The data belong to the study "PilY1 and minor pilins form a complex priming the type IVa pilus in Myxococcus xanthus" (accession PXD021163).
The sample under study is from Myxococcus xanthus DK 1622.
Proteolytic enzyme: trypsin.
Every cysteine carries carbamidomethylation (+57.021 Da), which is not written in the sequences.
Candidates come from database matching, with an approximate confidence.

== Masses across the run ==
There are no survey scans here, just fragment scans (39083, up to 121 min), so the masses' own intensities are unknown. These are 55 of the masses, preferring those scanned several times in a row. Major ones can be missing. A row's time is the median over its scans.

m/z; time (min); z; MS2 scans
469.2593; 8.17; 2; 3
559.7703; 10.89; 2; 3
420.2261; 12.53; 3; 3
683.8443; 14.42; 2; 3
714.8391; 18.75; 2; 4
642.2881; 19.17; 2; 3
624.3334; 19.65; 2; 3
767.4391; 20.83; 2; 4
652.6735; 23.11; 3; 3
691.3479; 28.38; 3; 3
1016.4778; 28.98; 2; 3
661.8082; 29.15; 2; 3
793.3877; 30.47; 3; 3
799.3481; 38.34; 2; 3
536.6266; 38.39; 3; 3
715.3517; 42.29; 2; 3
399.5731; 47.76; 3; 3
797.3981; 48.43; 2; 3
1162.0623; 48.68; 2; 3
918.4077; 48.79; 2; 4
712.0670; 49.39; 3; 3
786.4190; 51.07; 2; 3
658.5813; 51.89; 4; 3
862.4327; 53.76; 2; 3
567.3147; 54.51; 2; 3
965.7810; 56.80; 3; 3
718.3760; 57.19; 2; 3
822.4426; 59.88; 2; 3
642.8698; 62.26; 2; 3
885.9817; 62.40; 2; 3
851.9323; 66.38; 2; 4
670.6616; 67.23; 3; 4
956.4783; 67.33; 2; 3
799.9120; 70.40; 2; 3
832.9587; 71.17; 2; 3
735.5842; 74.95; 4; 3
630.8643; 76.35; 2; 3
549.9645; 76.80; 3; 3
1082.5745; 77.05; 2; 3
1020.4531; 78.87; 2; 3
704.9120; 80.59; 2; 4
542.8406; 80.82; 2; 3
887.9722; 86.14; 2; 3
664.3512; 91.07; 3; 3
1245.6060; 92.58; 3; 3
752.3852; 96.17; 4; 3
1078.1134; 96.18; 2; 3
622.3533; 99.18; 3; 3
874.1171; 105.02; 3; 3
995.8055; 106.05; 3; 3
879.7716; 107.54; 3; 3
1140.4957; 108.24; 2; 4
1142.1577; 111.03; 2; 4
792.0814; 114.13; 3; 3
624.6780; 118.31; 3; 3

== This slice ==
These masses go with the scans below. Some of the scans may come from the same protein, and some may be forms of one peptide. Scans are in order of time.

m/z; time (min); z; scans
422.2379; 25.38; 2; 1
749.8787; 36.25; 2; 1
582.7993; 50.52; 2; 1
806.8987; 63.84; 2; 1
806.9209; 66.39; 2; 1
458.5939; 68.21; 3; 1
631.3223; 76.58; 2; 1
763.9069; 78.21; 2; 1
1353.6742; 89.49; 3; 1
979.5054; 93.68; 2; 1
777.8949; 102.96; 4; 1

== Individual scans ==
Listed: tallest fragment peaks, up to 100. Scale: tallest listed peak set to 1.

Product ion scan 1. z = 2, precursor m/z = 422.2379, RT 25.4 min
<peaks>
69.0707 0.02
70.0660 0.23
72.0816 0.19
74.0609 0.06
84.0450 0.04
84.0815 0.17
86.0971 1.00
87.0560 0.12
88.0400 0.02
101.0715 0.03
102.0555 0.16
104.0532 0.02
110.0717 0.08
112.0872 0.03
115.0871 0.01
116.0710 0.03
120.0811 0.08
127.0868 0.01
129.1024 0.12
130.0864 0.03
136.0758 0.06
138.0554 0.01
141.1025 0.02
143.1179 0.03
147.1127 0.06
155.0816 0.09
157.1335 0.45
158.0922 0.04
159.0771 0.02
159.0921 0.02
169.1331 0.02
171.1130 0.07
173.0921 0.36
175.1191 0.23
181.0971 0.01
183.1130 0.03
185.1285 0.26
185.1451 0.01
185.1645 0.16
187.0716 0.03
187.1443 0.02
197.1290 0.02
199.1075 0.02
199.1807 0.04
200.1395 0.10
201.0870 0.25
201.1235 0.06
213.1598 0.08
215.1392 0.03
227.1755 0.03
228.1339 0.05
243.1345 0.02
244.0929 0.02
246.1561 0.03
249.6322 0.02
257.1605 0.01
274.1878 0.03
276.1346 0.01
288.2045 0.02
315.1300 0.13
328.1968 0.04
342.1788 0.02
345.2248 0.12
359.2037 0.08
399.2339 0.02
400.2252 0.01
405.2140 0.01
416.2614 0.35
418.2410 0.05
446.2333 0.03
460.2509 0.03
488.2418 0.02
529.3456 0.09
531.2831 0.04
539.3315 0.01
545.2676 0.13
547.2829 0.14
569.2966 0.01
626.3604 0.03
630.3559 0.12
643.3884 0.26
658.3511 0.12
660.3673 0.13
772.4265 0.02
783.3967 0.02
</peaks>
Identified fragments: 175.1191 y1, 288.2045 y2, 345.2248 y3, 416.2614 y4, 529.3456 y5, 643.3884 y6, 772.4265 y7, 201.0870 b2, 315.1300 b3, 158.0922 y1-NH3, 328.1968 y3-NH3, 399.2339 y4-NH3, 626.3604 y6-NH3, 173.0921 a2, 143.1179 int GL-CO, 157.1335 int IA-CO, 171.1130 int GL, 185.1285 int IA, 200.1395 int NI-CO, 228.1339 int NI, 244.0929 int EN, 84.0450 immonium E-H2O, 86.0971 immonium L/I, 87.0560 immonium N, 102.0555 immonium E, 112.0872 immonium R-NH3
Best candidate: AENIAGLR (99%)
Source protein: 2',3'-cyclic-nucleotide 2'-phosphodiesterase (MXAN_6266, Q1CYX8)

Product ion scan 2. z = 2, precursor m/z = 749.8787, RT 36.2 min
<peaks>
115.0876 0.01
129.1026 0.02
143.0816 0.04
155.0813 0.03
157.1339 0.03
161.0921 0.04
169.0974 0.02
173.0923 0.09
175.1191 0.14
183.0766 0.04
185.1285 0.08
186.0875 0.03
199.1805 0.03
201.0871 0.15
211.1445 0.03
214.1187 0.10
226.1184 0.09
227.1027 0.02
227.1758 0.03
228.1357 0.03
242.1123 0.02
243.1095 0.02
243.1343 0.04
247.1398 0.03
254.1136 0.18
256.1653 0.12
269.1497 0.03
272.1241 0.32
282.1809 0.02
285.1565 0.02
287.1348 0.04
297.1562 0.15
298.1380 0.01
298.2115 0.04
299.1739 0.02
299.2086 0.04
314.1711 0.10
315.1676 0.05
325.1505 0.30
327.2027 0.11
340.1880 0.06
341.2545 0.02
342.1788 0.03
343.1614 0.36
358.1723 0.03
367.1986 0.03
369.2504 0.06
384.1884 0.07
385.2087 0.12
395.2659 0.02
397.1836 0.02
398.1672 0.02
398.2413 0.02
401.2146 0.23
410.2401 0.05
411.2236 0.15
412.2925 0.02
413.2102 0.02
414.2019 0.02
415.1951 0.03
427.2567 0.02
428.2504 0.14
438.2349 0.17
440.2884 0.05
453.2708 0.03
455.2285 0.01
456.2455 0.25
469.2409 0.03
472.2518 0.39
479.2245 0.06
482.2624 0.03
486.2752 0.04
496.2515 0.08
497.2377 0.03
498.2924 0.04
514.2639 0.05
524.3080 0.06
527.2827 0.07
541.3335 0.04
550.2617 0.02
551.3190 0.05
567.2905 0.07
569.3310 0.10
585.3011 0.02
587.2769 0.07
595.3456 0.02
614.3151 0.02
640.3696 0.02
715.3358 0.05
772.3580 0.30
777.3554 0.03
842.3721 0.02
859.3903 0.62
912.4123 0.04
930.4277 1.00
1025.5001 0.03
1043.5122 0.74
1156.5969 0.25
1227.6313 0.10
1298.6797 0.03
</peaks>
Identified fragments: 175.1191 y1, 401.2146 y3, 472.2518 y4, 587.2769 y5, 715.3358 y6, 772.3580 y7, 859.3903 y8, 930.4277 y9, 1043.5122 y10, 1156.5969 y11, 1227.6313 y12, 614.3151 y12++, 1298.6797 y13, 201.0871 b2, 272.1241 b3, 343.1614 b4, 456.2455 b5, 569.3310 b6, 640.3696 b7, 287.1348 y2-NH3, 384.1884 y3-NH3, 455.2285 y4-NH3, 842.3721 y8-NH3, 912.4123 y9-H2O, 1025.5001 y10-H2O, 183.0766 b2-H2O, 254.1136 b3-H2O, 325.1505 b4-H2O, 438.2349 b5-H2O, 551.3190 b6-H2O, 173.0923 a2, 315.1676 a4, 428.2504 a5, 541.3335 a6, 115.0876 int AA-CO, 143.0816 int AA, 157.1339 int AL-CO, 169.0974 int AP, 185.1285 int AL, 186.0875 int GQ, 199.1805 int LL-CO, 214.1187 int AAA, 227.1027 int PE, 227.1758 int LL, 256.1653 int AAL, 298.1380 int APE, 298.2115 int ALL, 327.2027 int AAAL, 369.2504 int AALL
Best candidate: EAAALLASGQDAPER (99%)
Source protein: Response regulator (MXAN_2671, Q1D8Y3)

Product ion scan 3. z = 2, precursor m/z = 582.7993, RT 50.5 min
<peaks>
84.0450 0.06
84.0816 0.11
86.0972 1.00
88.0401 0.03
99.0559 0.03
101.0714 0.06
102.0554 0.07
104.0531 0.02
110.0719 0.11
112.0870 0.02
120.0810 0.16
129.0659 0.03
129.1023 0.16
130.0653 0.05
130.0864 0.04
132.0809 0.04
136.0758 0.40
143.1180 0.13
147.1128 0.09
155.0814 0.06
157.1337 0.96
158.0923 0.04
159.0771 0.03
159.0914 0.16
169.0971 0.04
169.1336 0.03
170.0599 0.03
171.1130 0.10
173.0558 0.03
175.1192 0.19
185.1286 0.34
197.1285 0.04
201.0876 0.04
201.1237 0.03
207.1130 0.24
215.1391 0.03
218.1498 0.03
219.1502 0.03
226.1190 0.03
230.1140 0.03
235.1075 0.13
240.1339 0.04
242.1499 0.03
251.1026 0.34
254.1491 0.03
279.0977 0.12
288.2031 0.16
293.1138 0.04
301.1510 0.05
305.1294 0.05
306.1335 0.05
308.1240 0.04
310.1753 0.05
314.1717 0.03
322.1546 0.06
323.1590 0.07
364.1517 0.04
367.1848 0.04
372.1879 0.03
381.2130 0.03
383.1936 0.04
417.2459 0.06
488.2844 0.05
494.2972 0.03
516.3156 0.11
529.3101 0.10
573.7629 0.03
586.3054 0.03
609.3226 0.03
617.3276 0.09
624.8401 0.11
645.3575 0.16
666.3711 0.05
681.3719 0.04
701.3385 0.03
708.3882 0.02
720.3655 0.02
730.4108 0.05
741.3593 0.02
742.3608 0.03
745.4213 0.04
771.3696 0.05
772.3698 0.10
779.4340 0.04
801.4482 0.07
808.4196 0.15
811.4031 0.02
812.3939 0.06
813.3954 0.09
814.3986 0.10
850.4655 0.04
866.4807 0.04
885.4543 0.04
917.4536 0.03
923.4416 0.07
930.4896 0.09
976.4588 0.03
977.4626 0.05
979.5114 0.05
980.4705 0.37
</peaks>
Identified fragments: 175.1192 y1, 288.2031 y2, 417.2459 y3, 488.2844 y4, 617.3276 y5, 730.4108 y6, 801.4482 y7, 930.4896 y8, 235.1075 b2, 364.1517 b3, 158.0923 y1-NH3, 207.1130 a2, 314.1717 int EAL, 84.0450 immonium E-H2O, 86.0972 immonium L/I, 102.0554 immonium E, 112.0870 immonium R-NH3, 136.0758 immonium Y
Best candidate: AYEALEAELR (99%)
Source protein: Response regulator (MXAN_2671, Q1D8Y3)

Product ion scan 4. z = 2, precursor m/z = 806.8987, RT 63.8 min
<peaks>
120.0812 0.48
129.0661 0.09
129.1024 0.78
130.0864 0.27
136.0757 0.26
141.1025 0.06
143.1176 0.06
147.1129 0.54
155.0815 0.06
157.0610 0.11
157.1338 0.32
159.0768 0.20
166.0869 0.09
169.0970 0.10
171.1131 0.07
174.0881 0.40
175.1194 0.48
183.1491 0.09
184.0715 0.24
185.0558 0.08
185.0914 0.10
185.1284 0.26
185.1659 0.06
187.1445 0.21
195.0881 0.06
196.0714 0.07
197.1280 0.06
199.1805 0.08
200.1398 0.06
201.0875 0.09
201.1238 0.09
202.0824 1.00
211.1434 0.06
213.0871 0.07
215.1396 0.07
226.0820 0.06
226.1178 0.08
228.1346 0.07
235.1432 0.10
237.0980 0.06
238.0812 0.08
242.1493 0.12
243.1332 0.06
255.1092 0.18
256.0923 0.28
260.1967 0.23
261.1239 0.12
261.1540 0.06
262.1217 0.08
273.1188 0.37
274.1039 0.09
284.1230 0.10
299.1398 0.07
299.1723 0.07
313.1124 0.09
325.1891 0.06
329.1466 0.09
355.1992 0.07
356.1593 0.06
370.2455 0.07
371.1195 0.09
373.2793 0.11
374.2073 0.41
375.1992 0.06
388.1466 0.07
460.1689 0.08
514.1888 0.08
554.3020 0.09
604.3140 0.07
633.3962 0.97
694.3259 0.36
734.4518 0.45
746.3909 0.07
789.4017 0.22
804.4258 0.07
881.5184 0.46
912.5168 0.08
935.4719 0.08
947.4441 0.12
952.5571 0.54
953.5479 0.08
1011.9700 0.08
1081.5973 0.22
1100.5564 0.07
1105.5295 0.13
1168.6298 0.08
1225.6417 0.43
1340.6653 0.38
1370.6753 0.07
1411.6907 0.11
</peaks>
Identified fragments: 147.1129 y1, 260.1967 y2, 373.2793 y3, 633.3962 y5, 734.4518 y6, 881.5184 y7, 952.5571 y8, 1081.5973 y9, 1168.6298 y10, 1225.6417 y11, 1340.6653 y12, 1411.6907 y13, 202.0824 b2, 273.1188 b3, 388.1466 b4, 129.1024 y1-H2O, 130.0864 y1-NH3, 604.3140 y11-H2O++, 184.0715 b2-H2O, 185.0558 b2-NH3, 255.1092 b3-H2O, 256.0923 b3-NH3, 371.1195 b4-NH3, 514.1888 b6-H2O, 174.0881 a2, 159.0768 int SA, 201.0875 int EA, 261.1239 int PY, 274.1039 int SAD, 374.2073 int PYI, 120.0812 immonium F, 136.0757 immonium Y
Best candidate: NSADGSEAFTPYIIK (99%)
Source protein: 2',3'-cyclic-nucleotide 2'-phosphodiesterase (MXAN_6266, Q1CYX8)

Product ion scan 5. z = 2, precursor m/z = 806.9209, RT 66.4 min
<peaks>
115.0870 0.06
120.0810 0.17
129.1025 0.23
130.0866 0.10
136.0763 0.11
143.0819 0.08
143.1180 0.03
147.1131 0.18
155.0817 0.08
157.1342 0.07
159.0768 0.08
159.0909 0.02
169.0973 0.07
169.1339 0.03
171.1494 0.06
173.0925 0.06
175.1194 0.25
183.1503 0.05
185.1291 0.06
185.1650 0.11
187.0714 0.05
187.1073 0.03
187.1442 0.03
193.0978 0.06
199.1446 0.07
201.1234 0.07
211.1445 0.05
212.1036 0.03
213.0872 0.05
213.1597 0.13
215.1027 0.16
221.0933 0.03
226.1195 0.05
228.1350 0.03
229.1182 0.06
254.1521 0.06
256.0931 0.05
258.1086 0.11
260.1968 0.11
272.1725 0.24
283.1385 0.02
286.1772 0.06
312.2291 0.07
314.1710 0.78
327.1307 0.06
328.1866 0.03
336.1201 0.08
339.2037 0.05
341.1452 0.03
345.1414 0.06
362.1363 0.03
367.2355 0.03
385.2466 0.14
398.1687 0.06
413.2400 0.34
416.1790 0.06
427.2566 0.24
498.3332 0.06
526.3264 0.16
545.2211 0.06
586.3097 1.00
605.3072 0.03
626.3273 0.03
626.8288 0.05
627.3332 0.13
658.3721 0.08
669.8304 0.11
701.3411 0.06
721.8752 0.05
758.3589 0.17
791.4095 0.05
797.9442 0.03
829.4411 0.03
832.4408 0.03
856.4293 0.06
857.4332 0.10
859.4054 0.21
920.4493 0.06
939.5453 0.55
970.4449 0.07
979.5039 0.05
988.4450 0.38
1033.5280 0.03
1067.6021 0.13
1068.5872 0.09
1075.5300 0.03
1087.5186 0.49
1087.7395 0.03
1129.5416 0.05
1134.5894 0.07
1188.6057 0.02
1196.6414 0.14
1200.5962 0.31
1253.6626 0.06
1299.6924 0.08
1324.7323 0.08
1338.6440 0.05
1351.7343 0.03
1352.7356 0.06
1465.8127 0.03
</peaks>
Identified fragments: 175.1194 y1, 586.3097 y4, 701.3411 y5, 758.3589 y6, 859.4054 y7, 988.4450 y8, 1087.5186 y9, 1200.5962 y10, 215.1027 b2, 314.1710 b3, 413.2400 b4, 526.3264 b5, 970.4449 y8-H2O, 187.1073 a2, 286.1772 a3, 385.2466 a4, 498.3332 a5, 159.0768 int TG, 171.1494 int VV-CO, 185.1650 int VI-CO, 199.1446 int VV, 201.1234 int VE-CO, 213.0872 int DP, 213.1597 int VI, 226.1195 int PQ, 229.1182 int VE, 312.2291 int VVI, 341.1452 int DPQ, 398.1687 int GDPQ, 427.2566 int DVVI, 159.0909 immonium W
Best candidate: VDVVIVETGDPQWR (99%)
Source protein: Response regulator (MXAN_2671, Q1D8Y3)

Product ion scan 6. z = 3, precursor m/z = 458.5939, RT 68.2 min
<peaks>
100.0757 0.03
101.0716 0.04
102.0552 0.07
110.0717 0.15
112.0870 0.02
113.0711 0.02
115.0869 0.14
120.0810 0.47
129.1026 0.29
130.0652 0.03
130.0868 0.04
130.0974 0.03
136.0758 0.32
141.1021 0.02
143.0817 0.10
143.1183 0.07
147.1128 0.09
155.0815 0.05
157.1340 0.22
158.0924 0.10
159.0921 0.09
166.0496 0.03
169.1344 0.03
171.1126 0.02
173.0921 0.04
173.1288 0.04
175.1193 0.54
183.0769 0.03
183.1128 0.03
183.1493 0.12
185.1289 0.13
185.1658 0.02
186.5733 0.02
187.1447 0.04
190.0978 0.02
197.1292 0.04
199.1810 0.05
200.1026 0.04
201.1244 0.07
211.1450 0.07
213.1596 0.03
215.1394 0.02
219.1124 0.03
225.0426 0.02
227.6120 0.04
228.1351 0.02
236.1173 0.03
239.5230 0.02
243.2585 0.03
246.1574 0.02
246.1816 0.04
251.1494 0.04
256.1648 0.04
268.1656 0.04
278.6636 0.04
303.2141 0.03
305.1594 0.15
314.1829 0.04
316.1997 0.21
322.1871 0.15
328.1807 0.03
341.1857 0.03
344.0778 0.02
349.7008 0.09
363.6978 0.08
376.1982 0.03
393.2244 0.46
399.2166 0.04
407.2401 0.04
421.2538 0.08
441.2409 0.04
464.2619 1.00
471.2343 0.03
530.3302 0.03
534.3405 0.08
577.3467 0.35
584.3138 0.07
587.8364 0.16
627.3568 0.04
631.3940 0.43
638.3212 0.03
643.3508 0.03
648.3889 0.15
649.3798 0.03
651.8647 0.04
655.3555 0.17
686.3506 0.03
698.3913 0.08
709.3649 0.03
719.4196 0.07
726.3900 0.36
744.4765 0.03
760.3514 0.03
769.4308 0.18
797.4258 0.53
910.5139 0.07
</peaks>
Identified fragments: 175.1193 y1, 322.1871 y2, 393.2244 y3, 464.2619 y4, 577.3467 y5, 648.3889 y6, 719.4196 y7, 530.3302 y10++, 587.8364 y11++, 651.8647 y12++, 200.1026 b2, 471.2343 b4, 236.1173 b4++, 584.3138 b5, 655.3555 b6, 328.1807 b6++, 726.3900 b7, 363.6978 b7++, 797.4258 b8, 399.2166 b8++, 910.5139 b9, 158.0924 y1-NH3, 305.1594 y2-NH3, 376.1982 y3-NH3, 643.3508 y12-NH3++, 183.0769 b2-NH3, 638.3212 b6-NH3, 709.3649 b7-NH3, 627.3568 a6, 698.3913 a7, 769.4308 a8, 115.0869 int AA-CO, 143.0817 int AA, 157.1340 int LA-CO, 185.1289 int LA, 219.1124 int AF, 256.1648 int LAA, 101.0716 immonium Q, 112.0870 immonium R-NH3, 120.0810 immonium F
Best candidate: AQDRLAAALAAFR (99%)
Source protein: Response regulator (MXAN_2671, Q1D8Y3)

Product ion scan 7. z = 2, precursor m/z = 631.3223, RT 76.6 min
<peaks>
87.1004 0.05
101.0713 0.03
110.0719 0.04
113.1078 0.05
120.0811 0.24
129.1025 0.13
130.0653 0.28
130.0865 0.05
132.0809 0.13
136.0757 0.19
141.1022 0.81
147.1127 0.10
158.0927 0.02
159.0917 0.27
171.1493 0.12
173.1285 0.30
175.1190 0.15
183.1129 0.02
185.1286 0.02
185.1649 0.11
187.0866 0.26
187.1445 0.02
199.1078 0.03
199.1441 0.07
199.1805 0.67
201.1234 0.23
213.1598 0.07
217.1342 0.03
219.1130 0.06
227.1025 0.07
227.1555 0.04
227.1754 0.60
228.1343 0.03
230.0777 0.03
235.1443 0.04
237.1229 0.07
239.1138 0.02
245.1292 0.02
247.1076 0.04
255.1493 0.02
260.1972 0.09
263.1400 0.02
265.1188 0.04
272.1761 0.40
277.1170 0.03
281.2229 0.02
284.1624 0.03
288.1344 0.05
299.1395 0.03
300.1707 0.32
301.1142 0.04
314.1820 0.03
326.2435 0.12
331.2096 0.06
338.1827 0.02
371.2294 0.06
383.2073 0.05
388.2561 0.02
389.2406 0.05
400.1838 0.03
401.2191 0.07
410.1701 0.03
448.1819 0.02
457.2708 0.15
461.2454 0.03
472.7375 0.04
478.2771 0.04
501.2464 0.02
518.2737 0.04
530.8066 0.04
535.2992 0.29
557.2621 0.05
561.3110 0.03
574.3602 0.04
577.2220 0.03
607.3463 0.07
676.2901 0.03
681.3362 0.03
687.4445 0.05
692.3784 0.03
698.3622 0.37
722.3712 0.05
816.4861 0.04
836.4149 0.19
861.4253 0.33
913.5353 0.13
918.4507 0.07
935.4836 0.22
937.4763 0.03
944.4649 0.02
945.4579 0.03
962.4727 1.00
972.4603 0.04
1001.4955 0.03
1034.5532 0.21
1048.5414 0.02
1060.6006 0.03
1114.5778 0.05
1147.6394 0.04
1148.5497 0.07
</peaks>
Identified fragments: 175.1190 y1, 331.2096 y3, 478.2771 y4, 535.2992 y5, 698.3622 y6, 861.4253 y7, 962.4727 y8, 1148.5497 y9, 300.1707 b2, 401.2191 b3, 158.0927 y1-NH3, 314.1820 y3-NH3, 518.2737 y5-NH3, 681.3362 y6-NH3, 944.4649 y8-H2O, 472.7375 y8-H2O++, 383.2073 b3-H2O, 272.1761 a2, 120.0811 immonium F, 136.0757 immonium Y, 159.0917 immonium W
Best candidate: LWTYYGFGVR (99%)
Source protein: Uncharacterized protein (MXAN_4289, Q1D4F9)
Likely also present: LLVVNDAFELK (2+), giving 147.1127 y1, 227.1754 b2, 260.1972 y2, 326.2435 b3, 389.2406 y3, 607.3463 y5, 722.3712 y6, 836.4149 y7, 935.4836 y8, 1034.5532 y9, 1147.6394 y10

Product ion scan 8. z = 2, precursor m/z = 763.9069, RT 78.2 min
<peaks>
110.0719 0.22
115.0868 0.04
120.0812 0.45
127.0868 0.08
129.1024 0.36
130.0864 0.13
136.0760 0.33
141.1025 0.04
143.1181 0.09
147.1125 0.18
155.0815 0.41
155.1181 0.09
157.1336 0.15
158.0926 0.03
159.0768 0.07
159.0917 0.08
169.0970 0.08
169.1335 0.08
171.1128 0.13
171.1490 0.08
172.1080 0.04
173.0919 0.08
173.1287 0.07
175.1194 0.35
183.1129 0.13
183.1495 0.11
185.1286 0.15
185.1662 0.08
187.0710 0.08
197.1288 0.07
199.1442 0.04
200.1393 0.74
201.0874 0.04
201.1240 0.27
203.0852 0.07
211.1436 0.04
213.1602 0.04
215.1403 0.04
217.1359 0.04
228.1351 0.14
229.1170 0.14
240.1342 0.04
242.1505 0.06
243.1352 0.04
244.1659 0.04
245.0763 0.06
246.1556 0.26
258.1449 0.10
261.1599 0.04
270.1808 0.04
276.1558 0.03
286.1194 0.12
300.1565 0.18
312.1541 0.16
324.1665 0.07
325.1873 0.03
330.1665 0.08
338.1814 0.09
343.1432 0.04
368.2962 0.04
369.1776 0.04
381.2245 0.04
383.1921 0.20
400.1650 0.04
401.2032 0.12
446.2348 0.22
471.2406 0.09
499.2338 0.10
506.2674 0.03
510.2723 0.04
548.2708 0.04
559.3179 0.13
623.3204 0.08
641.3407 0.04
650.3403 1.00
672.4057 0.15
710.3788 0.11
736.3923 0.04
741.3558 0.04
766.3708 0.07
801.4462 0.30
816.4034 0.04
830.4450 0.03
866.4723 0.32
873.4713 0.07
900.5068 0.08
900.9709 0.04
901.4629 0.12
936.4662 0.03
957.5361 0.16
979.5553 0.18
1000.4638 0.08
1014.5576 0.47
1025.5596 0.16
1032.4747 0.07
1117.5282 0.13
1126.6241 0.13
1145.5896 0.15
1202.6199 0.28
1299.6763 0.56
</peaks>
Identified fragments: 175.1194 y1, 246.1556 y2, 446.2348 y4, 559.3179 y5, 672.4057 y6, 801.4462 y7, 900.5068 y8, 957.5361 y9, 1014.5576 y10, 1145.5896 y11, 1202.6199 y12, 1299.6763 y13, 650.3403 y13++, 228.1351 b2, 325.1873 b3, 158.0926 y1-NH3, 641.3407 y13-H2O++, 200.1393 a2, 286.1194 int PGM, 343.1432 int PGMG, 400.1650 int PGMGG, 499.2338 int PGMGGV
Best candidate: NLPGMGGVELIAEAR (99%)
Source protein: Response regulator (MXAN_2671, Q1D8Y3)

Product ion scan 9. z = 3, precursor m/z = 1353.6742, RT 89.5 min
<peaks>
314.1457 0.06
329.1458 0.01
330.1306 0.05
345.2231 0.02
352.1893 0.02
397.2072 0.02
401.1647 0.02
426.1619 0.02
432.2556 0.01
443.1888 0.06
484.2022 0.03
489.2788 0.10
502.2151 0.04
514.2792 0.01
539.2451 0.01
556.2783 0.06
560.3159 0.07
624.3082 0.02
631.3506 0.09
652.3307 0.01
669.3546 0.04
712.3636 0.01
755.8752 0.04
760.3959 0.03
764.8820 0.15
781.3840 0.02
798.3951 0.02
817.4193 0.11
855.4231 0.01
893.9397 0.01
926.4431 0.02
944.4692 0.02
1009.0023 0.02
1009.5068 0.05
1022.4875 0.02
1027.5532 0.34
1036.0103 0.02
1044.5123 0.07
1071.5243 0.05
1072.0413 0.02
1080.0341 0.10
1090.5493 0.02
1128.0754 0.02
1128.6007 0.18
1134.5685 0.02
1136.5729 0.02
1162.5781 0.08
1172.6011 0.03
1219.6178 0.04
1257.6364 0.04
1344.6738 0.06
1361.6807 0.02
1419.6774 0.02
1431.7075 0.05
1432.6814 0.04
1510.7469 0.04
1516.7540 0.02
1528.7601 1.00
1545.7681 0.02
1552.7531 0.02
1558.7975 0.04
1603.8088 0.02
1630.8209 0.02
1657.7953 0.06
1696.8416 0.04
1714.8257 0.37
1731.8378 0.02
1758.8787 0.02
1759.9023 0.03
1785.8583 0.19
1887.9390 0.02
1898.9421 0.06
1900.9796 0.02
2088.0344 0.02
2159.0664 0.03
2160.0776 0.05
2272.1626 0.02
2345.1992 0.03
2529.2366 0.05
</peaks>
Identified fragments: no ion series assigned
Best candidate: unknown

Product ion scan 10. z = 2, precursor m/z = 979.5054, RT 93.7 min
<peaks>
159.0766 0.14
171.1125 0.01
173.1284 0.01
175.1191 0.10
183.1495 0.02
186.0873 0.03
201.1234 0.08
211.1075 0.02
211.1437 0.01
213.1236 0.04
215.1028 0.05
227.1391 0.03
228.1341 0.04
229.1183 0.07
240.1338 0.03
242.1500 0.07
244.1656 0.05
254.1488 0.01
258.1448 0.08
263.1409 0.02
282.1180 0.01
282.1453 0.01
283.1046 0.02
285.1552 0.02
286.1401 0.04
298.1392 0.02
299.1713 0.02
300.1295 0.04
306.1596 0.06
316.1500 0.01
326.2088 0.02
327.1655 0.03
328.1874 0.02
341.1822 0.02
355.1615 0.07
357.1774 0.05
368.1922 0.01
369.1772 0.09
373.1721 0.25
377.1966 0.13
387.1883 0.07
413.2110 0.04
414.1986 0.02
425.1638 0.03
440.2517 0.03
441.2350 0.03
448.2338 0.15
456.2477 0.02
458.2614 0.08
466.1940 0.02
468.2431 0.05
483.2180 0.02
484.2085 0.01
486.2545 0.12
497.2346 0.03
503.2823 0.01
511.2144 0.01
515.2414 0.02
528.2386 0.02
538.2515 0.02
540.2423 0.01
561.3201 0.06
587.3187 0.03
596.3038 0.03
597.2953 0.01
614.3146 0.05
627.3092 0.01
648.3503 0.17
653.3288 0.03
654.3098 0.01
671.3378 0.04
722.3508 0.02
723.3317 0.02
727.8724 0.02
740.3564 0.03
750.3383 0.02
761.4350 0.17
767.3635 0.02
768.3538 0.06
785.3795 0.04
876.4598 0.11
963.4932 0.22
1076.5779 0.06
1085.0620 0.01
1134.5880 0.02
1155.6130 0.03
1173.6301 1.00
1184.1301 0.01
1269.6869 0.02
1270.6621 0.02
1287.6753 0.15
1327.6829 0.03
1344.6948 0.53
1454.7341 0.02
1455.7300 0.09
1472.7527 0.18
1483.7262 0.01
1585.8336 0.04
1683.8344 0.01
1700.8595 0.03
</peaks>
Identified fragments: 175.1191 y1, 306.1596 y2, 377.1966 y3, 448.2338 y4, 561.3201 y5, 648.3503 y6, 761.4350 y7, 876.4598 y8, 963.4932 y9, 1076.5779 y10, 1173.6301 y11, 587.3187 y11++, 1287.6753 y12, 1344.6948 y13, 1472.7527 y14, 1585.8336 y15, 1700.8595 y16, 159.0766 b2, 258.1448 b3, 373.1721 b4, 486.2545 b5, 614.3146 b6, 671.3378 b7, 785.3795 b8, 1155.6130 y11-H2O, 1454.7341 y14-H2O, 1455.7300 y14-NH3, 727.8724 y14-H2O++, 1683.8344 y16-NH3, 240.1338 b3-H2O, 355.1615 b4-H2O, 468.2431 b5-H2O, 596.3038 b6-H2O, 653.3288 b7-H2O, 654.3098 b7-NH3, 767.3635 b8-H2O, 768.3538 b8-NH3, 458.2614 a5, 171.1125 int AV, 173.1284 int LS-CO, 183.1495 int PL-CO, 186.0873 int QG, 201.1234 int LS, 211.1437 int PL, 215.1028 int VD, 229.1183 int DL, 242.1500 int LQ, 286.1401 int AVD, 298.1392 int LSD-H2O, 299.1713 int LQG, 300.1295 int QGN, 316.1500 int LSD, 328.1874 int VDL, 357.1774 int DLQ, 414.1986 int DLQG, 456.2477 int VDLQ
Best candidate: SAVDLQGNPLSDISLAAMR (99%)
Source protein: Uncharacterized protein (MXAN_4289, Q1D4F9)

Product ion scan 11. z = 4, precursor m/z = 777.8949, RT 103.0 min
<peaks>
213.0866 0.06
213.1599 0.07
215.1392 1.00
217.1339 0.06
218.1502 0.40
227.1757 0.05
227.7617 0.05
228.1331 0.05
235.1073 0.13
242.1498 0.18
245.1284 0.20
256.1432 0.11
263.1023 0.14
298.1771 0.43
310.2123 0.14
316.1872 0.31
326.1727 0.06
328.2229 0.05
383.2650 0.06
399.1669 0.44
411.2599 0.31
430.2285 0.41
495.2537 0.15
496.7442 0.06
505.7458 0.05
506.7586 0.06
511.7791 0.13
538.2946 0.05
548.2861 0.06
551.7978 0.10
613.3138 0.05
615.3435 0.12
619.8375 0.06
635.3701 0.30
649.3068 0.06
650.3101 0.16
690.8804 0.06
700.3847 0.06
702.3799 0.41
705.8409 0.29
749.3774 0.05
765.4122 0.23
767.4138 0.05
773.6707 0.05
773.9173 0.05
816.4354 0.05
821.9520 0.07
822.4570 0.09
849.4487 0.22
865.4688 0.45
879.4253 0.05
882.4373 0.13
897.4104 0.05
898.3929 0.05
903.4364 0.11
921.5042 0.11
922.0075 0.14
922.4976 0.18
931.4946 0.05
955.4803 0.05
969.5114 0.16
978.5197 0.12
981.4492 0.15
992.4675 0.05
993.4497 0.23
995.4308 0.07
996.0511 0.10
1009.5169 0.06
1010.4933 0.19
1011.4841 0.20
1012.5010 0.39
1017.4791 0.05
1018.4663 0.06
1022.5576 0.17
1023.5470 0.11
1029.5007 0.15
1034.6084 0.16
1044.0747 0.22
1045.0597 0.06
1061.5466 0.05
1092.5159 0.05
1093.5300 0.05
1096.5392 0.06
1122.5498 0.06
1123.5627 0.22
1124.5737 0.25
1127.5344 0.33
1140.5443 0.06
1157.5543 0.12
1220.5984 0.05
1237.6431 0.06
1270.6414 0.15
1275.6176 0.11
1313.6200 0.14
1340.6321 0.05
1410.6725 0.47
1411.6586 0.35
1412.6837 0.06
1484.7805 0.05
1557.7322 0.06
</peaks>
Identified fragments: 218.1502 y2, 430.2285 y4, 615.3435 y6, 702.3799 y7, 849.4487 y8, 1012.5010 y9, 506.7586 y9++, 1127.5344 y10, 1313.6200 y11, 1410.6725 y12, 705.8409 y12++, 1557.7322 y13, 215.1392 b2, 316.1872 b3, 1275.6176 y22-NH3++, 298.1771 b3-H2O, 411.2599 b4-H2O, 767.4138 b14-H2O++, 310.2123 int LTL-H2O, 328.2229 int LTL, 399.1669 int PWD
Best candidate: TLTLLQTSDLHTNIFPWDYFSGKPDAK (99%)
Source protein: 2',3'-cyclic-nucleotide 2'-phosphodiesterase (MXAN_6266, Q1CYX8)

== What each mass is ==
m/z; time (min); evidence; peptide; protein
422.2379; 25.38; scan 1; AENIAGLR; 2',3'-cyclic-nucleotide 2'-phosphodiesterase (Q1CYX8)
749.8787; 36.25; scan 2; EAAALLASGQDAPER; Response regulator (Q1D8Y3)
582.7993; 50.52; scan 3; AYEALEAELR; Response regulator (Q1D8Y3)
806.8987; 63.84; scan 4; NSADGSEAFTPYIIK; 2',3'-cyclic-nucleotide 2'-phosphodiesterase (Q1CYX8)
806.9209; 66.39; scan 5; VDVVIVETGDPQWR; Response regulator (Q1D8Y3)
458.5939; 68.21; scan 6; AQDRLAAALAAFR; Response regulator (Q1D8Y3)
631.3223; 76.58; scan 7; LWTYYGFGVR; Uncharacterized protein (Q1D4F9)
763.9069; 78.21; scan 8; NLPGMGGVELIAEAR; Response regulator (Q1D8Y3)
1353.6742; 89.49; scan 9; not assigned; -
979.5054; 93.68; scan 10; SAVDLQGNPLSDISLAAMR; Uncharacterized protein (Q1D4F9)
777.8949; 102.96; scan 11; TLTLLQTSDLHTNIFPWDYFSGKPDAK; 2',3'-cyclic-nucleotide 2'-phosphodiesterase (Q1CYX8)

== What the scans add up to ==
- Scans 1, 4 and 11: 3 peptides of 2',3'-cyclic-nucleotide 2'-phosphodiesterase (MXAN_6266, Q1CYX8). These scans cover residues 30-56, 150-164 and 187-194 of its 602 residues.
- Scans 2, 3, 5, 6 and 8: 5 peptides of Response regulator (MXAN_2671, Q1D8Y3). These scans cover residues 79-93, 162-186, 232-245 and 309-321 of its 329 residues.
- Scans 7 and 10: 2 peptides of Uncharacterized protein (MXAN_4289, Q1D4F9). These scans cover residues 33-51 and 75-84 of its 496 residues.